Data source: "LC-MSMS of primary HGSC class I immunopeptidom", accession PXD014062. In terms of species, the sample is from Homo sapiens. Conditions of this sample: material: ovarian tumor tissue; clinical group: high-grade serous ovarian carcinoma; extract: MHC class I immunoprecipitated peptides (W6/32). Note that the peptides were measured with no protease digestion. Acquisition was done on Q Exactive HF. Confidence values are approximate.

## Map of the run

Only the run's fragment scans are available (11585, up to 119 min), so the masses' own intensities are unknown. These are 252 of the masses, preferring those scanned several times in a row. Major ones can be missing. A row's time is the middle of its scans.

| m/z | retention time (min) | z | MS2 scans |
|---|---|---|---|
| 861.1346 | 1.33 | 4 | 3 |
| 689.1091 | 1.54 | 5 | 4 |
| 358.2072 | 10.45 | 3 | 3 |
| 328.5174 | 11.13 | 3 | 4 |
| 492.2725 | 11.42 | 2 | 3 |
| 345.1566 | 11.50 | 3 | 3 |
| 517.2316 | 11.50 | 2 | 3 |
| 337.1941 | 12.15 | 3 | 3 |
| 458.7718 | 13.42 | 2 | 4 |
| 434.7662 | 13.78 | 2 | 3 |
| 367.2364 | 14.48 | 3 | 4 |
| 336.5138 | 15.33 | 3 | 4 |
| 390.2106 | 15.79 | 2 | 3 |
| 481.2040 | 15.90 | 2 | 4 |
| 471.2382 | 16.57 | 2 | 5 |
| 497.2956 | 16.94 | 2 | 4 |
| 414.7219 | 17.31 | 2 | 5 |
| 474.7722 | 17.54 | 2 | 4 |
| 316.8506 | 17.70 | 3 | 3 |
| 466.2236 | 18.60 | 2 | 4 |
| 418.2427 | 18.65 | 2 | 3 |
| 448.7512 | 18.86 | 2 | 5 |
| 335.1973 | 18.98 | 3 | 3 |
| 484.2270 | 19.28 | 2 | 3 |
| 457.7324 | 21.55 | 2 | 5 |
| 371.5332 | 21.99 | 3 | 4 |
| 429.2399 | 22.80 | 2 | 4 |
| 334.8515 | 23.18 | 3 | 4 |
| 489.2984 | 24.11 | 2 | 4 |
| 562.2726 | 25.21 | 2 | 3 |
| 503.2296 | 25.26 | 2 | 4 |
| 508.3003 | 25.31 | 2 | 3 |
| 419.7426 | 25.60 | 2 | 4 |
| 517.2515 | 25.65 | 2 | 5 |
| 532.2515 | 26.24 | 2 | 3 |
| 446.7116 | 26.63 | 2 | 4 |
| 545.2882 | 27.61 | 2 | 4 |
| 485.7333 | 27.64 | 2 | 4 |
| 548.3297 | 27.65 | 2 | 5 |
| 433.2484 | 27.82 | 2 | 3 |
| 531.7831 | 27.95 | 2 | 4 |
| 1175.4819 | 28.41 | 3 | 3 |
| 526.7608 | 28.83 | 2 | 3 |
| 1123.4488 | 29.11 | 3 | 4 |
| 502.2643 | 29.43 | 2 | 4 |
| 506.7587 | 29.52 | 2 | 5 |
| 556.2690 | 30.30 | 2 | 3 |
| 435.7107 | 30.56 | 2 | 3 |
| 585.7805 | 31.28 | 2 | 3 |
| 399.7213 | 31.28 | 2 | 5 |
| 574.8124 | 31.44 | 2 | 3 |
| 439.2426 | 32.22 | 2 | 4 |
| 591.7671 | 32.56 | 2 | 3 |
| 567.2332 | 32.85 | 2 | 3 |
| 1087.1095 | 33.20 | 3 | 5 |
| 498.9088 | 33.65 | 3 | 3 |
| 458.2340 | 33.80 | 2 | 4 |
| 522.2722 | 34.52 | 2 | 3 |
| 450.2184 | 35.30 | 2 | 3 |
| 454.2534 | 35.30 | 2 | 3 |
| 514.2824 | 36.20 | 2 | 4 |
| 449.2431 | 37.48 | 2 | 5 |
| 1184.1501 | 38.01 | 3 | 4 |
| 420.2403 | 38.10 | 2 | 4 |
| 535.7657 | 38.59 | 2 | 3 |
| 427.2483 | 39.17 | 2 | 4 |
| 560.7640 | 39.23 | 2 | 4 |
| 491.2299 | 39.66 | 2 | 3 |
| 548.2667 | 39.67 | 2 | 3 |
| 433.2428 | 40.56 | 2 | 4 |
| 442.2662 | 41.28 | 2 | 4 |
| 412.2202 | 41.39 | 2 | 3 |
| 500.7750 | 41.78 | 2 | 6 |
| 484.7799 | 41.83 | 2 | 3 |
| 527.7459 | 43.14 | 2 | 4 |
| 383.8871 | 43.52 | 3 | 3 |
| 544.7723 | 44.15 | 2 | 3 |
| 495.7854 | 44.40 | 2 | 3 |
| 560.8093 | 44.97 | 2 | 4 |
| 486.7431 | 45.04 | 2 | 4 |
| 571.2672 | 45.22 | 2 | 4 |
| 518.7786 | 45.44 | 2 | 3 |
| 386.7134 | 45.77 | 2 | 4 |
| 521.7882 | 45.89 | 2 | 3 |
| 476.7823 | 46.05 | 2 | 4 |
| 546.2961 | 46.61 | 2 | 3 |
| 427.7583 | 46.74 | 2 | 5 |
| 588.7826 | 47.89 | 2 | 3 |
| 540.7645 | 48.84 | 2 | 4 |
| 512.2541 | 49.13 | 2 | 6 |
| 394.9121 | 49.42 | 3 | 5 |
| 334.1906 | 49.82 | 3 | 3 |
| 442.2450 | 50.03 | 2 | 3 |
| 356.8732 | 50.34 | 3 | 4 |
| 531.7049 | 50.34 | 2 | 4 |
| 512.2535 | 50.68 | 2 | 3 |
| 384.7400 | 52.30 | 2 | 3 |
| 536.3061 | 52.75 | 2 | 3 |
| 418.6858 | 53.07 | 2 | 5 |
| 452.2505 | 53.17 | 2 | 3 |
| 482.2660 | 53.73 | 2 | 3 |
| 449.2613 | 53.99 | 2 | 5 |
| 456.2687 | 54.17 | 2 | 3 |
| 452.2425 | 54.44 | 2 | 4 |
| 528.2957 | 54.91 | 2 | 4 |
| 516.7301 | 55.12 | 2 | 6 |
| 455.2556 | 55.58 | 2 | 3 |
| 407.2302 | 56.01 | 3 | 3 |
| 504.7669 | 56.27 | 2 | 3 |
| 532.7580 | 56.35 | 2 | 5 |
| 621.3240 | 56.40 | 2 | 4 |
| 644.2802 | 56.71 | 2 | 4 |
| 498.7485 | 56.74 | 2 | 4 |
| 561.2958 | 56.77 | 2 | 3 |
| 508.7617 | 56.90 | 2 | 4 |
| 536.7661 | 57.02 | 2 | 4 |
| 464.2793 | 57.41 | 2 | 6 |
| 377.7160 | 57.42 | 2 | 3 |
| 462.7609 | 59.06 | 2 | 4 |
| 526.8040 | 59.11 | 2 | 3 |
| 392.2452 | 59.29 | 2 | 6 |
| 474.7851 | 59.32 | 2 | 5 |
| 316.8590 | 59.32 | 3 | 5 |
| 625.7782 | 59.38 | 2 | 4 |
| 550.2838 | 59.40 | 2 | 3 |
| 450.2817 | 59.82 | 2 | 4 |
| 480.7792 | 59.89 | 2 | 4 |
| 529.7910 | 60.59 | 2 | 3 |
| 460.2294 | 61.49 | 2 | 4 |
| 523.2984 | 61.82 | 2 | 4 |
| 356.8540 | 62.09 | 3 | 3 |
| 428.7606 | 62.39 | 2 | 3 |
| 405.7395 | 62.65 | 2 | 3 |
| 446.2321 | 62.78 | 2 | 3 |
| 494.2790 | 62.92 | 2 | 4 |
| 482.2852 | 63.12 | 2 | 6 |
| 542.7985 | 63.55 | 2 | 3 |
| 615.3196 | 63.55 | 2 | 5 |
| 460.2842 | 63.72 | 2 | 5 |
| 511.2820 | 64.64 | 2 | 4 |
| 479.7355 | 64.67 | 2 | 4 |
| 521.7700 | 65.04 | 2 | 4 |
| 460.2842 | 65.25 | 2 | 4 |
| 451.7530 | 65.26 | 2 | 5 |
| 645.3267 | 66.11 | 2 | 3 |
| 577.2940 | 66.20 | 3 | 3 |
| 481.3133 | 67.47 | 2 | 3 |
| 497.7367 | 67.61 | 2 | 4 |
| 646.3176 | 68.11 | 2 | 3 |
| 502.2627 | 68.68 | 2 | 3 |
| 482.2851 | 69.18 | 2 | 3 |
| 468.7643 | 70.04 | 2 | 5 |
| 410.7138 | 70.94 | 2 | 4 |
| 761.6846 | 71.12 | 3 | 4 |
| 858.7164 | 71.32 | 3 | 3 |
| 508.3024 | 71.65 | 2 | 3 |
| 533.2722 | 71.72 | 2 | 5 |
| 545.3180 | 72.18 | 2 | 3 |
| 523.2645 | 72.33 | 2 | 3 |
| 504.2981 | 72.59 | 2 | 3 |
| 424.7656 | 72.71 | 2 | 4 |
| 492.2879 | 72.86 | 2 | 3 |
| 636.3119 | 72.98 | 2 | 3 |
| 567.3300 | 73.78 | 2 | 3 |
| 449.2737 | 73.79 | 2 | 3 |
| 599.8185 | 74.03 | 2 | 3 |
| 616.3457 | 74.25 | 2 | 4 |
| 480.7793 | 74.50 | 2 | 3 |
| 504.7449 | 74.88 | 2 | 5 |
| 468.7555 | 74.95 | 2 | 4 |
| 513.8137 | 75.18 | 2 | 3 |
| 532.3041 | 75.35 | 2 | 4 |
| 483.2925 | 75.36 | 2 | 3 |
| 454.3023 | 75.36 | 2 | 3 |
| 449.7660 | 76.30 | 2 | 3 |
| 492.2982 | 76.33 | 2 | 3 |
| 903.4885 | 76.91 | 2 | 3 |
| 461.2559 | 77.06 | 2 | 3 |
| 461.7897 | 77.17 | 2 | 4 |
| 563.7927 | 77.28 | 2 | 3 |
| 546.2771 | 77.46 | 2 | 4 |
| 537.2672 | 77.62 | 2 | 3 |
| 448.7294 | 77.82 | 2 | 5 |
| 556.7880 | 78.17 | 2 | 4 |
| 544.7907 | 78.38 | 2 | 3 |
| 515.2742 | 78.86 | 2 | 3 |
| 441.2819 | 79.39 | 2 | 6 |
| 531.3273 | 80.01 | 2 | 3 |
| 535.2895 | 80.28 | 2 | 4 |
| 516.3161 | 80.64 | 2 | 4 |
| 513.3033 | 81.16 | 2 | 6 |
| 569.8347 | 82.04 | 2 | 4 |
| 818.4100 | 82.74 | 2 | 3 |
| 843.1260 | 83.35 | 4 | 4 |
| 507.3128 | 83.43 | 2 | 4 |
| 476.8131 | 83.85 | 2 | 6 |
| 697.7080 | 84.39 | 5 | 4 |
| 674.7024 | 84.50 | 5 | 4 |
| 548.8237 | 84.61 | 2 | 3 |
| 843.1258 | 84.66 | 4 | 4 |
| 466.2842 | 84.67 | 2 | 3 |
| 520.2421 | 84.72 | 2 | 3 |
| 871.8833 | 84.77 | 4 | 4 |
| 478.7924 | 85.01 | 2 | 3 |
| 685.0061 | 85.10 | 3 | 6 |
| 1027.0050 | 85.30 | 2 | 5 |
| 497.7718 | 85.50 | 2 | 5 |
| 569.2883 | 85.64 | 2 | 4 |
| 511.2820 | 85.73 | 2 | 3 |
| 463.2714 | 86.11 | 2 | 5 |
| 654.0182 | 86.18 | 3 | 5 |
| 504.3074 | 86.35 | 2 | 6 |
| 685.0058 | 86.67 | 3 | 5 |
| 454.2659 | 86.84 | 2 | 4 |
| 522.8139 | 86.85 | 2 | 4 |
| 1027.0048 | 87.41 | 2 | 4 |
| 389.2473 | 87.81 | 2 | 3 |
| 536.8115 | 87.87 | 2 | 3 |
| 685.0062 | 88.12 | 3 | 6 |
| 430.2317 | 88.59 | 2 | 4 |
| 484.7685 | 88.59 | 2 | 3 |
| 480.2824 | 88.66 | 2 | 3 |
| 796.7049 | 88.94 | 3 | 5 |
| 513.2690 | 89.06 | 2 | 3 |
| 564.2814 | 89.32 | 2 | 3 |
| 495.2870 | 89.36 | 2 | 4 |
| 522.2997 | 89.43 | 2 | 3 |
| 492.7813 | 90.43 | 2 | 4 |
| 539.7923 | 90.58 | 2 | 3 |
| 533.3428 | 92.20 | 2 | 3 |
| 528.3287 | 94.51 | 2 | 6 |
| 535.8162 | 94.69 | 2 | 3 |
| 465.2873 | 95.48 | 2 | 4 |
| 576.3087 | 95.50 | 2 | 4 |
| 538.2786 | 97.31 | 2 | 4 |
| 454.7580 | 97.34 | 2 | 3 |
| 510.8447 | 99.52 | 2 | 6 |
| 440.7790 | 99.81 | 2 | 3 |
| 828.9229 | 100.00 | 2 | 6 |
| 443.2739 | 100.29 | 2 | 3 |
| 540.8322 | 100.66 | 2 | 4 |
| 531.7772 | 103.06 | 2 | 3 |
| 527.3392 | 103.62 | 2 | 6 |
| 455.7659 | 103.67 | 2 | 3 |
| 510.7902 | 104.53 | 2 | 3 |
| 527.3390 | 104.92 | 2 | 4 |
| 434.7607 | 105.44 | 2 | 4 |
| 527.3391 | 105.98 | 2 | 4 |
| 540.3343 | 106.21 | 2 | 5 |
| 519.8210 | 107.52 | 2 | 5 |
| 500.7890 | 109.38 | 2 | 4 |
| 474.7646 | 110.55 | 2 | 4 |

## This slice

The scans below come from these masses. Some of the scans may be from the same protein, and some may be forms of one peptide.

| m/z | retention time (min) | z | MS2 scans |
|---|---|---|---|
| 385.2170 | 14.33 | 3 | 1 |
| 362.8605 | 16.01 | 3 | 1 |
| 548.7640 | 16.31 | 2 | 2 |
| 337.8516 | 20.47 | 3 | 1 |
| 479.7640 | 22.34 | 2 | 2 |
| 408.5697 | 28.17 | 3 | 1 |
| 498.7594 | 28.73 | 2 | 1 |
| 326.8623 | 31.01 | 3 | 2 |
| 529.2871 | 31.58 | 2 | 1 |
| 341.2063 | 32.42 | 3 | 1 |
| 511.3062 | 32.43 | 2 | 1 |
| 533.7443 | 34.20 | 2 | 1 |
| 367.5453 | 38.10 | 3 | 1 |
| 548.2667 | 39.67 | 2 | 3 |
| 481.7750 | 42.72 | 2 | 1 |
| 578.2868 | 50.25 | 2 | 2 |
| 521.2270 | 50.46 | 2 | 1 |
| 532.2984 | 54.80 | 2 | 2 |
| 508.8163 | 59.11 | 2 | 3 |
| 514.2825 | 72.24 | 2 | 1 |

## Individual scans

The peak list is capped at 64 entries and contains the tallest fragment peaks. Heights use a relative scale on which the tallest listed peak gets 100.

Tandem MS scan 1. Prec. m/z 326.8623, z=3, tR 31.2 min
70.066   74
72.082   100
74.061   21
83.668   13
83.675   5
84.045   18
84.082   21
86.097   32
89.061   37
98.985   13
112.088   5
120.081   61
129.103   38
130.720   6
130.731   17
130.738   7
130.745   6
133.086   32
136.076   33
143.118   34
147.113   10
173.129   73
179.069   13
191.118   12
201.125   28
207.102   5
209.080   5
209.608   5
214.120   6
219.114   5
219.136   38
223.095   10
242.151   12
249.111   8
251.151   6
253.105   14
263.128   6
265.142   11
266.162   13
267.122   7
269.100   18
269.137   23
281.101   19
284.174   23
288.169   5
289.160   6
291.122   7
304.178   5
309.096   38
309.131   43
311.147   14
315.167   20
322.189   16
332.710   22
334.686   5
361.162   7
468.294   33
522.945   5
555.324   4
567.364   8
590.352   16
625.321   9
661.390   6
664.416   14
Interpretation: TVNPVAIHK
How sure: 99%
Matched peaks: 72.082 immonium V | 70.066 immonium P | 173.129 a2 | 129.103 y1-H2O | 468.294 y4 | 86.097 immonium L/I | 201.125 b2 | 284.174 y2 | 332.710 y6²⁺ | 74.061 y1²⁺ | 84.082 immonium K-NH3 | 315.167 b3 | 322.189 int. AIH | 664.416 y6 | 266.162 y2-H2O | 147.113 y1 | 567.364 y5

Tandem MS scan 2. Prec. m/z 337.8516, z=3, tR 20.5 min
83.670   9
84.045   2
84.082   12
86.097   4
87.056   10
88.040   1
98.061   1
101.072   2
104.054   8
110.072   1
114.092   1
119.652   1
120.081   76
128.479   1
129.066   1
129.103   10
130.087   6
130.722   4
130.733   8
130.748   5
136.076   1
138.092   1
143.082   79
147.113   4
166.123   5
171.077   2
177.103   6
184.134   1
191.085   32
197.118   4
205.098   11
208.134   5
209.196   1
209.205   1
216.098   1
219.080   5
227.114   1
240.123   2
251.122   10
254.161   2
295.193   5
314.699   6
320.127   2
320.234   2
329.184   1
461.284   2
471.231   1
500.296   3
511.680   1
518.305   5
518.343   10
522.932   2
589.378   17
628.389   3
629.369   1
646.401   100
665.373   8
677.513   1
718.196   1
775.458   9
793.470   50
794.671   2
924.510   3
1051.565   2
Interpretation: SMFGASRKK
How sure: 99%
Matched peaks: 646.401 y6 | 120.081 immonium F | 793.470 y7 | 191.085 a2 | 589.378 y5 | 84.082 immonium K-NH3 | 205.098 int. FG | 518.343 y4 | 129.103 y1-H2O | 775.458 y7-H2O | 104.054 immonium M | 314.699 y6-H2O²⁺ | 177.103 int. FG-CO | 130.087 y1-NH3 | 295.193 y5²⁺ | 219.080 b2 | 147.113 y1 | 924.510 y8 | 628.389 y6-H2O | 101.072 int. GA-CO | 129.066 int. GA | 216.098 int. GAS | 629.369 y6-NH3

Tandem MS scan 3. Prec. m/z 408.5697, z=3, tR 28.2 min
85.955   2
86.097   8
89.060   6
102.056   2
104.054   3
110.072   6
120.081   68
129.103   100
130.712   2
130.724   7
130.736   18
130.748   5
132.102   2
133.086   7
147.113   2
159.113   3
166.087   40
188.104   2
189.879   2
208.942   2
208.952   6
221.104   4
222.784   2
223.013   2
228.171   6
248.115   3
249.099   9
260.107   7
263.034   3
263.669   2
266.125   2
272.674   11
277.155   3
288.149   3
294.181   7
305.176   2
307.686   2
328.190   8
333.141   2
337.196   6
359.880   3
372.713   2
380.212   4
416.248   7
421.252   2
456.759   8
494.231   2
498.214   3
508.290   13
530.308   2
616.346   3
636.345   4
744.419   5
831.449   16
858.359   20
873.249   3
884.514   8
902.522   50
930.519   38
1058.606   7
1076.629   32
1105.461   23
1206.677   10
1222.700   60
Interpretation: RMKKEASVKF
How sure: 99%
Matched peaks: 120.081 immonium F | 902.522 a8 | 166.087 y1 | 930.519 b8 | 831.449 b7 | 272.674 b4²⁺ | 456.759 b8-H2O²⁺ | 328.190 b5-H2O²⁺ | 416.248 b3 | 294.181 y2 | 1058.606 b9 | 337.196 b5²⁺ | 744.419 b6 | 104.054 immonium M | 277.155 y2-NH3 | 288.149 b2 | 372.713 b6²⁺ | 102.056 immonium E | 263.669 b4-H2O²⁺

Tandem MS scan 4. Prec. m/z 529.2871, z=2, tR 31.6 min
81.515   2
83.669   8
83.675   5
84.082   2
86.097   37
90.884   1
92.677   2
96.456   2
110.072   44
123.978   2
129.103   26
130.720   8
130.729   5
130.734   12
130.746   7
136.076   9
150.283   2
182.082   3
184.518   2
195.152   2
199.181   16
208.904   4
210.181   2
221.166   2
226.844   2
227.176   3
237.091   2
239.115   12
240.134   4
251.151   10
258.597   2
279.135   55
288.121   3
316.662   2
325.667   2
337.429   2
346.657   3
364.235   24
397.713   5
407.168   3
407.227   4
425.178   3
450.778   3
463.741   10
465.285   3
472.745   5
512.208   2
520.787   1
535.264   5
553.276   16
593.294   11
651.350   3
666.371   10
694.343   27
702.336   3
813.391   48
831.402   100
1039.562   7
Interpretation: IIHTGEKPY
How sure: 30%
Could also be: LIHTGEKPY - 30%; ILHTGEKPY - 20%; LLHTGEKPY - 20%
Matched peaks under the best match: 831.402 y7 | 279.135 y2 | 813.391 y7-H2O | 110.072 immonium H | 86.097 immonium L/I | 694.343 y6 | 364.235 b3 | 199.181 a2 | 239.115 int. HT | 593.294 y5 | 463.741 y8-H2O²⁺ | 251.151 int. IH | 136.076 immonium Y | 472.745 y8²⁺ | 407.227 y3 | 227.176 b2 | 425.178 int. HTGE | 651.350 b6 | 465.285 b4 | 288.121 int. TGE | 182.082 y1 | 84.082 immonium K-NH3

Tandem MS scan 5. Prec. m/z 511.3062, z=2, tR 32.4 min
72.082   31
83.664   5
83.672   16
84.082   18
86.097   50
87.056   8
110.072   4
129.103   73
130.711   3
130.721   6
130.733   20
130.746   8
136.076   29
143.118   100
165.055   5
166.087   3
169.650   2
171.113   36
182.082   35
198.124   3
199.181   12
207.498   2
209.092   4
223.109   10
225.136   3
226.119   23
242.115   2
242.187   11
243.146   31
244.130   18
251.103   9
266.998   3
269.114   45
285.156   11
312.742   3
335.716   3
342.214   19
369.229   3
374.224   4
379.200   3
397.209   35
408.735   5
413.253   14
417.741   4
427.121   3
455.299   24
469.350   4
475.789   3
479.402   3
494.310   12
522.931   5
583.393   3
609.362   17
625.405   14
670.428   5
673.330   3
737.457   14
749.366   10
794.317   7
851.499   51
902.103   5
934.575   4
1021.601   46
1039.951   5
Interpretation: AVNKVIKSY
How sure: 99%
Matched peaks: 143.118 a2 | 851.499 y7 | 86.097 immonium L/I | 1021.601 prec | 269.114 y2 | 171.113 b2 | 397.209 y3 | 182.082 y1 | 243.146 int. NK | 72.082 immonium V | 136.076 immonium Y | 455.299 int. NKVI | 342.214 int. VNK | 84.082 immonium K-NH3 | 609.362 y5 | 413.253 b4 | 625.405 b6 | 737.457 y6 | 494.310 b5-H2O | 285.156 b3 | 242.187 int. IK | 251.103 y2-H2O | 87.056 immonium N | 417.741 y7-NH3²⁺ | 469.350 int. KVIK | 475.789 y8²⁺ | 198.124 b4-H2O²⁺ | 379.200 y3-H2O | 369.229 y6²⁺

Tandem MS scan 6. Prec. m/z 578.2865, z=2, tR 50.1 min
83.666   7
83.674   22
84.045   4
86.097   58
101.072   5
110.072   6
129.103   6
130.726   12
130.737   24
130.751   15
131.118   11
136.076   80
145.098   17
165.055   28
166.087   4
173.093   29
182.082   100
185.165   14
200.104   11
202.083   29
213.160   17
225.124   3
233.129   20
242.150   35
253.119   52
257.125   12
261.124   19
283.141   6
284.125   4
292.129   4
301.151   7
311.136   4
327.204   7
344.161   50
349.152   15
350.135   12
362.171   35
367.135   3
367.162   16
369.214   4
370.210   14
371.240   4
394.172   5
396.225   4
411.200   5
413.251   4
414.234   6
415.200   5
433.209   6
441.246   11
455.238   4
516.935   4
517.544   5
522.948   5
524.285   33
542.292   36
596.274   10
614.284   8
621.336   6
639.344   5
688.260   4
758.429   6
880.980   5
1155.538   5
Interpretation: IQQATPYTAY
How sure: 99%
Matched peaks: 182.082 y1 | 136.076 immonium Y | 86.097 immonium L/I | 253.119 y2 | 344.161 int. TPY-H2O | 542.292 b5 | 362.171 int. TPY | 242.150 b2 | 524.285 b5-H2O | 173.093 int. AT | 233.129 int. PY-CO | 261.124 int. PY | 145.098 int. AT-CO | 370.210 b3 | 257.125 int. QQ | 441.246 b4 | 200.104 int. QA | 596.274 y5-H2O | 614.284 y5 | 301.151 int. QAT | 283.141 int. QAT-H2O | 621.336 b6-H2O | 433.209 int. ATPY | 639.344 b6 | 101.072 immonium Q | 84.045 immonium Q-NH3 | 413.251 a4 | 225.124 b2-NH3

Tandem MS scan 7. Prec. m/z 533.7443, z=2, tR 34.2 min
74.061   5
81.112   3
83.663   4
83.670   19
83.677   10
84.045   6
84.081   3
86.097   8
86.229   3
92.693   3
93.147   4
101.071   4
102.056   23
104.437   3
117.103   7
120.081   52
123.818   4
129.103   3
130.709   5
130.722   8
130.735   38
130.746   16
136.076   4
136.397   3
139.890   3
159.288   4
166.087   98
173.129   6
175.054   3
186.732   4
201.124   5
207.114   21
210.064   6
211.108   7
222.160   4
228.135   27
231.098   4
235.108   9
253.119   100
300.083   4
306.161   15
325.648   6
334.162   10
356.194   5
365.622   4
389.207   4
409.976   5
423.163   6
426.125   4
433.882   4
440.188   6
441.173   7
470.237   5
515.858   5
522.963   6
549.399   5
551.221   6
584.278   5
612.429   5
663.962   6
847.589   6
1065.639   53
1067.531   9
Interpretation: VQQNNTESF
How sure: 99%
Matched peaks: 253.119 y2 | 166.087 y1 | 120.081 immonium F | 228.135 b2 | 102.056 immonium E | 235.108 y2-H2O | 211.108 b2-NH3 | 84.045 immonium E-H2O | 356.194 b3 | 584.278 b5 | 74.061 immonium T | 470.237 b4 | 101.071 immonium Q | 231.098 int. TE

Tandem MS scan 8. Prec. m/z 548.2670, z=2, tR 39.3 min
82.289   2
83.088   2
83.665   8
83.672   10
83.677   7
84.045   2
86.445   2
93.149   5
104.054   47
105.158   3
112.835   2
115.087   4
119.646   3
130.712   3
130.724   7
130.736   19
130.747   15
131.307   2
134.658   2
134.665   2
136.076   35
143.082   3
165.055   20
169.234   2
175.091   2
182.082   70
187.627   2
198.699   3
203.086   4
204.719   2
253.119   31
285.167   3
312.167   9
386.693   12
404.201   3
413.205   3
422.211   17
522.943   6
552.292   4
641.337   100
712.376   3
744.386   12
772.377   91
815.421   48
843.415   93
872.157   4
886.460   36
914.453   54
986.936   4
Interpretation: RQPSTAMAAY
How sure: 99%
Matched peaks: 641.337 b6 | 843.415 b8 | 772.377 b7 | 182.082 y1 | 914.453 b9 | 815.421 a8 | 104.054 immonium M | 886.460 a9 | 136.076 immonium Y | 253.119 y2 | 422.211 b8²⁺ | 744.386 a7 | 386.693 b7²⁺ | 312.167 b6-H2O²⁺ | 552.292 b5-H2O | 203.086 int. AM | 115.087 int. AA-CO | 143.082 int. AA | 285.167 b2 | 413.205 b8-H2O²⁺ | 175.091 int. AM-CO | 84.045 immonium Q-NH3

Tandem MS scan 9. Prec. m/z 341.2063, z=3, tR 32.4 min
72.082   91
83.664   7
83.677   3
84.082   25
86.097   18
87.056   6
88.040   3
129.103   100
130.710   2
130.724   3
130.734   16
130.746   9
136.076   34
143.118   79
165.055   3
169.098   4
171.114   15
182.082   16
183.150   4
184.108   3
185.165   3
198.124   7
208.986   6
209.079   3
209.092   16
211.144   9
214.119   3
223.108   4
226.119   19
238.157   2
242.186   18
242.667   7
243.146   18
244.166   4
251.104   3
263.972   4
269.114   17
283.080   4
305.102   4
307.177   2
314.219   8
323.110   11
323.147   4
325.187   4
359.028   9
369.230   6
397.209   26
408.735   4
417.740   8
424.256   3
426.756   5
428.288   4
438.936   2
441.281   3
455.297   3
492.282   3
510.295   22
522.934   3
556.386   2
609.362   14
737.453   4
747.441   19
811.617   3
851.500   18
The same neutral mass as scan 5, at another charge and at about the same time. Shared peaks include scan 5's b2, y1, y2, y3, y5, y6, y6²⁺ and y7.
Interpretation: AVNKVIKSY
How sure: 99%
Matched peaks: 72.082 immonium V | 143.118 a2 | 136.076 immonium Y | 397.209 y3 | 84.082 immonium K-NH3 | 510.295 y4 | 242.186 int. IK | 243.146 int. NK | 86.097 immonium L/I | 851.500 y7 | 269.114 y2 | 182.082 y1 | 171.114 b2 | 609.362 y5 | 417.740 y7-NH3²⁺ | 198.124 b4-H2O²⁺ | 369.230 y6²⁺ | 87.056 immonium N | 737.453 y6 | 428.288 int. VIKS | 492.282 y4-H2O | 214.119 int. VN | 251.104 y2-H2O | 441.281 int. VNKV | 455.297 int. NKVI

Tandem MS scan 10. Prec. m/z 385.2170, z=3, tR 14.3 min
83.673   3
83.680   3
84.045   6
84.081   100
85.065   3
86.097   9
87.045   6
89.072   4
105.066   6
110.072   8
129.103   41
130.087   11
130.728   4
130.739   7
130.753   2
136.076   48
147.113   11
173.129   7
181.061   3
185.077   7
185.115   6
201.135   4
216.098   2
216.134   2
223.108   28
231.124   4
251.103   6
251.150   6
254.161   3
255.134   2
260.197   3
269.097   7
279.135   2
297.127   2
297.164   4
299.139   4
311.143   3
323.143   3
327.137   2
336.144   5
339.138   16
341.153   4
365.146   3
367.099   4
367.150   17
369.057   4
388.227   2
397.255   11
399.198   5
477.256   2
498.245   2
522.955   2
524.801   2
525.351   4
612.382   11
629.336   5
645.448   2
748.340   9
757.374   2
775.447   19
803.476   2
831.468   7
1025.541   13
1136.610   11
Interpretation: KSYYSKHLK
How sure: 99%
Matched peaks: 84.081 immonium K-NH3 | 136.076 immonium Y | 129.103 y1-H2O | 775.447 y6 | 1025.541 y8 | 612.382 y5 | 397.255 y3 | 147.113 y1 | 130.087 y1-NH3 | 86.097 immonium L/I | 110.072 immonium H | 525.351 y4 | 260.197 y2 | 388.227 y6²⁺ | 216.134 b2

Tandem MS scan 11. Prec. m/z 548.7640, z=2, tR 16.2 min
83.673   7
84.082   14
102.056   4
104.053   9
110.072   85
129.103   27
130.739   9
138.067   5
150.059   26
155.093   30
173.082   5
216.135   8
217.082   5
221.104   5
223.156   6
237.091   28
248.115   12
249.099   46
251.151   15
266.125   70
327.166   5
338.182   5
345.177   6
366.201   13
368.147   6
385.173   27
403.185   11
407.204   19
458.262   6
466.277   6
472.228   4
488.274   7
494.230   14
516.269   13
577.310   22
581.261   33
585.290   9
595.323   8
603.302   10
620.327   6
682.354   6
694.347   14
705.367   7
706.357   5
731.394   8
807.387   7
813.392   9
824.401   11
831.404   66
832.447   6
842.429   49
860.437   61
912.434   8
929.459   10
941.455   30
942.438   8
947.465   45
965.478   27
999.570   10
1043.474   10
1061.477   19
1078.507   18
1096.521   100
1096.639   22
Interpretation: HQHLSKESM
How sure: 99%
Matched peaks: 1096.521 prec | 110.072 immonium H | 266.125 b2 | 831.404 y7 | 860.437 b7 | 842.429 b7-H2O | 249.099 b2-NH3 | 947.465 b8 | 581.261 y5 | 941.455 y8-H2O | 237.091 y2 | 385.173 b3-H2O | 150.059 y1 | 407.204 y7-H2O²⁺ | 251.151 int. HL | 494.230 y4 | 694.347 y6 | 84.082 immonium K-NH3 | 516.269 b4 | 366.201 b6²⁺ | 248.115 b2-H2O | 403.185 b3 | 603.302 b5 | 929.459 b8-H2O | 104.053 immonium M | 585.290 b5-H2O | 813.392 y7-H2O | 731.394 b6 | 942.438 y8-NH3 | 216.135 int. SK | 488.274 a4 | 345.177 int. SKE | 466.277 int. HLSK | 458.262 int. LSKE | 832.447 a7 | 223.156 int. HL-CO | 338.182 int. HLS | 327.166 int. SKE-H2O | 217.082 int. ES | 102.056 immonium E

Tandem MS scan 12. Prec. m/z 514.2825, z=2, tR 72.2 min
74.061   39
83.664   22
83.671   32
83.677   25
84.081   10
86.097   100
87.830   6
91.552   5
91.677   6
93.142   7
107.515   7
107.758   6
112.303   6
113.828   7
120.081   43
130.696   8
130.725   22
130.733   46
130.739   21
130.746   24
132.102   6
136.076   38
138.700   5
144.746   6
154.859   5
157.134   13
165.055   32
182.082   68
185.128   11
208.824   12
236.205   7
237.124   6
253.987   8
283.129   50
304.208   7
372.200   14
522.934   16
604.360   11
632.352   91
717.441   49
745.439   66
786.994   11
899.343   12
Interpretation: SQRIFITY
How sure: 80%
Matched peaks: 86.097 immonium L/I | 632.352 b5 | 182.082 y1 | 745.439 b6 | 283.129 y2 | 717.441 a6 | 120.081 immonium F | 74.061 immonium T | 136.076 immonium Y | 372.200 b3 | 604.360 a5

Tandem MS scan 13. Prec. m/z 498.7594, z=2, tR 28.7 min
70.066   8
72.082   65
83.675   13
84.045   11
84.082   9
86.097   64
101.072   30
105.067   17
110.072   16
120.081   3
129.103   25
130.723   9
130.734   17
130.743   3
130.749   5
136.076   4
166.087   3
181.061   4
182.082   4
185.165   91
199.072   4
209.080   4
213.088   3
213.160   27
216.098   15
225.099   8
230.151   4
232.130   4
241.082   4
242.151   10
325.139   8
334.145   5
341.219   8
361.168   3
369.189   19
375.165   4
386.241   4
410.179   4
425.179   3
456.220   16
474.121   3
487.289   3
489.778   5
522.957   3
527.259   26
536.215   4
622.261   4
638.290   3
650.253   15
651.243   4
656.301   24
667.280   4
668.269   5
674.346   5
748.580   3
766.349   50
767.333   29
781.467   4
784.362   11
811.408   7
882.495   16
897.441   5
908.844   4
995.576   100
Interpretation: VLQEASHNV
How sure: 99%
Matched peaks: 185.165 a2 | 72.082 immonium V | 86.097 immonium L/I | 766.349 y7-H2O | 101.072 immonium Q | 767.333 y7-NH3 | 213.160 b2 | 527.259 y5 | 656.301 y6 | 369.189 y3 | 456.220 y4 | 110.072 immonium H | 84.045 immonium E-H2O | 784.362 y7 | 242.151 int. LQ | 341.219 b3 | 225.099 int. SH | 897.441 y8 | 410.179 int. ASHN | 232.130 y2 | 638.290 y6-H2O | 425.179 int. EASH

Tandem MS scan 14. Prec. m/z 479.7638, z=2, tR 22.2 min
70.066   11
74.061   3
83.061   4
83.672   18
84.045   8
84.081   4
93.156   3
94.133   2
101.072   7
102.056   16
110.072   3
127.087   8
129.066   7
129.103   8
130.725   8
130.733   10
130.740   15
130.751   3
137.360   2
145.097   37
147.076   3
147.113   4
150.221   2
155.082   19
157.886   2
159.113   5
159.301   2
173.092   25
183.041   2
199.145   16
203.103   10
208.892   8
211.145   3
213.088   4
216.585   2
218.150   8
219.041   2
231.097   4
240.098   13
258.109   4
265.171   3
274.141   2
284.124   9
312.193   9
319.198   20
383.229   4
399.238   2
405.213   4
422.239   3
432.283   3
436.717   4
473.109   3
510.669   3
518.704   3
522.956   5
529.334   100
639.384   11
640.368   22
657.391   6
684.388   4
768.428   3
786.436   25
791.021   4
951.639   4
Interpretation: ATEQPLTAK
How sure: 99%
Matched peaks: 529.334 y5 | 145.097 a2 | 173.092 b2 | 786.436 y7 | 640.368 y6-NH3 | 319.198 y3 | 155.082 b2-H2O | 102.056 immonium E | 240.098 int. EQ-H2O | 70.066 immonium P | 639.384 y6-H2O | 203.103 int. TE-CO | 284.124 b3-H2O | 312.193 int. PLT | 218.150 y2 | 129.103 y1-H2O | 84.045 immonium E-H2O | 101.072 immonium Q | 657.391 y6 | 231.097 int. TE | 383.229 int. PLTA | 258.109 int. EQ | 84.081 immonium K-NH3 | 147.113 y1 | 213.088 int. TE-H2O | 265.171 y5²⁺ | 768.428 y7-H2O | 432.283 y4 | 211.145 int. PL | 74.061 immonium T | 274.141 a3

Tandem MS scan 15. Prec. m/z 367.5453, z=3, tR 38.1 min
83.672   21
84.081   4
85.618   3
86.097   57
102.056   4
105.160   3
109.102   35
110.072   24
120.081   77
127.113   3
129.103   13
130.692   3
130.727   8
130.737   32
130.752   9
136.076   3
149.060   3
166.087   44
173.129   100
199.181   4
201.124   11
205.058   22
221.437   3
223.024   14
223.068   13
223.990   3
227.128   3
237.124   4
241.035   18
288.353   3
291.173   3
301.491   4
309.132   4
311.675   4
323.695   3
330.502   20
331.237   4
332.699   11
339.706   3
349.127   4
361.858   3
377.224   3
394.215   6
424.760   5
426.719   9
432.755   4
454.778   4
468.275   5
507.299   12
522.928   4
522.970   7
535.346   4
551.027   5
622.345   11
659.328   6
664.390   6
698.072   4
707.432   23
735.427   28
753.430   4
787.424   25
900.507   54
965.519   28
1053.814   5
Interpretation: SLIKRHEAF
How sure: 99%
Matched peaks: 173.129 a2 | 120.081 immonium F | 86.097 immonium L/I | 900.507 y7 | 166.087 y1 | 787.424 y6 | 110.072 immonium H | 507.299 y8²⁺ | 201.124 b2 | 659.328 y5 | 394.215 y6²⁺ | 468.275 b8²⁺ | 432.755 b7²⁺ | 102.056 immonium E | 535.346 int. IKRH | 237.124 y2 | 84.081 immonium K-NH3

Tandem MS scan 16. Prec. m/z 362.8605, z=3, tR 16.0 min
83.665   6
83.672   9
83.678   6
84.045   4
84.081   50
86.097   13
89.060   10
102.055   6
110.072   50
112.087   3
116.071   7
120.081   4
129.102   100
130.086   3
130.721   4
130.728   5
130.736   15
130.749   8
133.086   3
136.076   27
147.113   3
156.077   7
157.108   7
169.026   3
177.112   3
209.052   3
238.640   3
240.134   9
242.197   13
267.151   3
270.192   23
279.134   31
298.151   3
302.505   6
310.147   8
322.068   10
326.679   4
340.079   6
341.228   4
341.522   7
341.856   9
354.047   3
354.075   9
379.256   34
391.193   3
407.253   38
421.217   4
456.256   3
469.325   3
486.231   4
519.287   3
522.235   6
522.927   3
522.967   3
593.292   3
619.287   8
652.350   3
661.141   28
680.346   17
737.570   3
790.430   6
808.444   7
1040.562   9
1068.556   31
Interpretation: RIHSGEKPY
How sure: 45%
Could also be: RLHSGEKPY - 45%
Matched peaks under the best match: 84.081 immonium K-NH3 | 110.072 immonium H | 407.253 b3 | 379.256 a3 | 279.134 y2 | 136.076 immonium Y | 270.192 b2 | 680.346 b6 | 242.197 a2 | 86.097 immonium L/I | 808.444 b7 | 102.055 immonium E | 790.430 b7-H2O | 84.045 immonium E-H2O | 267.151 b5-H2O²⁺ | 112.087 immonium R-NH3 | 593.292 y5 | 238.640 b4-H2O²⁺ | 652.350 a6

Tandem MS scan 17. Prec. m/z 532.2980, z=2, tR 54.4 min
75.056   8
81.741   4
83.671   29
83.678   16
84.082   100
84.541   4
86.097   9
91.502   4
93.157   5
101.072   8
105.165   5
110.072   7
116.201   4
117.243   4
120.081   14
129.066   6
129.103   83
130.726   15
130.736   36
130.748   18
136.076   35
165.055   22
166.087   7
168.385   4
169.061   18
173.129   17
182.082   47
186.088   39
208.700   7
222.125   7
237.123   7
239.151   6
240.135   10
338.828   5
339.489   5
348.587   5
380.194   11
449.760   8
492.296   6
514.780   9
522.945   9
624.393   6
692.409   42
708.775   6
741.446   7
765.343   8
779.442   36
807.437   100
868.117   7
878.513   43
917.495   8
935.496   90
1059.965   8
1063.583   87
Interpretation: KQDTVRVAF
How sure: 99%
Matched peaks: 84.082 immonium K-NH3 | 807.437 y7 | 935.496 y8 | 692.409 y6 | 120.081 immonium F | 240.135 b2-NH3 | 101.072 immonium Q | 449.760 b8²⁺ | 166.087 y1 | 237.123 y2 | 492.296 y4 | 239.151 b2-H2O

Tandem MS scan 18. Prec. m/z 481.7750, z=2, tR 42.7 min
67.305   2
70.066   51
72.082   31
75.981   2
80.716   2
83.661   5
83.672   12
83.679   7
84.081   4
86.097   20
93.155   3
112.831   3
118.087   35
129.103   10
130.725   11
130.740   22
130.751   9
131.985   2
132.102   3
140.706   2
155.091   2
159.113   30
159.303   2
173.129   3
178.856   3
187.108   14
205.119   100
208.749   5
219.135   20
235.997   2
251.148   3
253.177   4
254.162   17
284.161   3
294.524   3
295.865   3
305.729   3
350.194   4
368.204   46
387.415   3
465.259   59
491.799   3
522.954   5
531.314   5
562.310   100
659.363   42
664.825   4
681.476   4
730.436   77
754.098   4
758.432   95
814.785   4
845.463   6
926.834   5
Interpretation: RPNPPPVSV
How sure: 99%
Matched peaks: 205.119 y2 | 562.310 b5 | 758.432 b7 | 730.436 a7 | 465.259 b4 | 70.066 immonium P | 368.204 b3 | 659.363 b6 | 118.087 y1 | 72.082 immonium V | 254.162 b2 | 187.108 y2-H2O | 845.463 b8 | 350.194 b3-H2O | 284.161 int. PVS

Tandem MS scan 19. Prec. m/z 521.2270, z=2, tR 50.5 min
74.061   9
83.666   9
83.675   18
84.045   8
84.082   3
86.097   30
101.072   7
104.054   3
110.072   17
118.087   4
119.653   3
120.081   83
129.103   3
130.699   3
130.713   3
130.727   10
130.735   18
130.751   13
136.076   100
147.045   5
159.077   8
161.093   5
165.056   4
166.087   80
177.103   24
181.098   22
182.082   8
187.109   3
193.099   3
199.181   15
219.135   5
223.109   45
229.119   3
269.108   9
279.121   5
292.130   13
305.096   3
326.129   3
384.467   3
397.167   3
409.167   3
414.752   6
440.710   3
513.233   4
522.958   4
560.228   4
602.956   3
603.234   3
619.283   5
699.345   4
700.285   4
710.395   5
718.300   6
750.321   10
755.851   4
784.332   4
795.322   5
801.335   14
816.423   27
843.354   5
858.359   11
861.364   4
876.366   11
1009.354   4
Interpretation: YQMHGTTGF
How sure: 99%
Matched peaks: 136.076 immonium Y | 120.081 immonium F | 166.087 y1 | 223.109 y2 | 110.072 immonium H | 801.335 b7-H2O | 292.130 b2 | 858.359 b8-H2O | 876.366 b8 | 750.321 y7 | 74.061 immonium T | 269.108 int. MH | 84.045 immonium Q-NH3 | 159.077 int. GT | 101.072 immonium Q | 718.300 b6 | 619.283 y6 | 560.228 b4 | 861.364 y8-NH3 | 700.285 b6-H2O | 104.054 immonium M | 397.167 int. QMH | 326.129 int. MHG

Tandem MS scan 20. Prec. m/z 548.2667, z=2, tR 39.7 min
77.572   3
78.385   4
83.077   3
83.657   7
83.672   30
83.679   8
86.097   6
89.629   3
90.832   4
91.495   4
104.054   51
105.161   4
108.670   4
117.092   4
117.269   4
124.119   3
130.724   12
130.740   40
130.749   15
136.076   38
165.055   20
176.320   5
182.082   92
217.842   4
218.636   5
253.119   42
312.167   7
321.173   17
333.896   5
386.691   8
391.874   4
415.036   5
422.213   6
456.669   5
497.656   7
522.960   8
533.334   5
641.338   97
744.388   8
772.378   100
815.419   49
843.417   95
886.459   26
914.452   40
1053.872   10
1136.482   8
The same precursor as scan 8 and at about the same time. Recurring here: scan 8's b6, b7, b7²⁺, b8, b8²⁺, b9, y1 and y2.
Interpretation: RQPSTAMAAY
How sure: 90%
Matched peaks: 772.378 b7 | 641.338 b6 | 843.417 b8 | 182.082 y1 | 104.054 immonium M | 815.419 a8 | 253.119 y2 | 914.452 b9 | 136.076 immonium Y | 886.459 a9 | 321.173 b6²⁺ | 386.691 b7²⁺ | 744.388 a7 | 312.167 b6-H2O²⁺ | 422.213 b8²⁺

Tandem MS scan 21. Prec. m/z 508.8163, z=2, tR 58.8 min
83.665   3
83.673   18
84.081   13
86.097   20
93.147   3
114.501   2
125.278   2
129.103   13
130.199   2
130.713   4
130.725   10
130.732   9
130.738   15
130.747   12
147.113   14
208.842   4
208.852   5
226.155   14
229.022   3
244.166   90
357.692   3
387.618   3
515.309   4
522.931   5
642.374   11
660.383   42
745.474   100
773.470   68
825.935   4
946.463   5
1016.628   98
Interpretation: unidentified

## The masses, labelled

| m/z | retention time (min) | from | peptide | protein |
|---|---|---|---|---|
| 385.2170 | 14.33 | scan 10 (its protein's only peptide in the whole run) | KSYYSKHLK | ZNF337 (rests on one peptide) |
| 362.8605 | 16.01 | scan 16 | RIHSGEKPY (I or L uncertain) | BCL6 (or a close relative) |
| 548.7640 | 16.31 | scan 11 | HQHLSKESM | CHD4 |
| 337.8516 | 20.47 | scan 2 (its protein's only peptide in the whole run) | SMFGASRKK | CNOT2 (rests on one peptide) |
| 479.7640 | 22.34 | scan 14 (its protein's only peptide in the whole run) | ATEQPLTAK | SIL1 (rests on one peptide) |
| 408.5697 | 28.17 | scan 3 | RMKKEASVKF | CHD4 |
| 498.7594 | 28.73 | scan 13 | VLQEASHNV | EYA2 |
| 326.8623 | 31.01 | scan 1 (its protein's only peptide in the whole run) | TVNPVAIHK | GLI2 (rests on one peptide) |
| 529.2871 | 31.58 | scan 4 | IIHTGEKPY (I or L uncertain) | BCL6 (or a close relative) |
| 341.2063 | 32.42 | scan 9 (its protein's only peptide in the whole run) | AVNKVIKSY | PSMC2 (rests on one peptide) |
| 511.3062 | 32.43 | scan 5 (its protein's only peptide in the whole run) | AVNKVIKSY | PSMC2 (rests on one peptide) |
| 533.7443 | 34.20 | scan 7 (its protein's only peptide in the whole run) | VQQNNTESF | ANAPC5 (rests on one peptide) |
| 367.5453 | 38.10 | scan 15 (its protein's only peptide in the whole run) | SLIKRHEAF | SPTBN2 (rests on one peptide) |
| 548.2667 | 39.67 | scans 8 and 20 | RQPSTAMAAY | EYA2 |
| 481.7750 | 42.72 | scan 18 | RPNPPPVSV | DENND4C |
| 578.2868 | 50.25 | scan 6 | IQQATPYTAY | EYA2 |
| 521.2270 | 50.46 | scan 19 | YQMHGTTGF | EYA2 |
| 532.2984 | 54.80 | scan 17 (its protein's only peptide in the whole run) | KQDTVRVAF | MROH1 (rests on one peptide) |
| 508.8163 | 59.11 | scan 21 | unlabelled | - |
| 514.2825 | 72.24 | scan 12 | SQRIFITY (uncertain) | DENND4C, if the peptide is right |

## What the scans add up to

- Scans 3 and 11: 2 peptides of Chromodomain-helicase-DNA-binding protein 4 (CHD4, Q14839). These scans cover residues 836-845 and 1832-1840 of its 1912 residues.
- Scans 4 and 16: 2 peptides of B-cell lymphoma 6 protein (BCL6, P41182). These scans cover residues 594-602 and 622-630 of its 706 residues. Each could also come from a close relative.
- Scans 6, 8, 13, 19 and 20: 4 peptides of Protein phosphatase EYA2 (EYA2, O00167). These scans cover residues 60-69, 78-87, 135-143 and 203-211 of its 538 residues.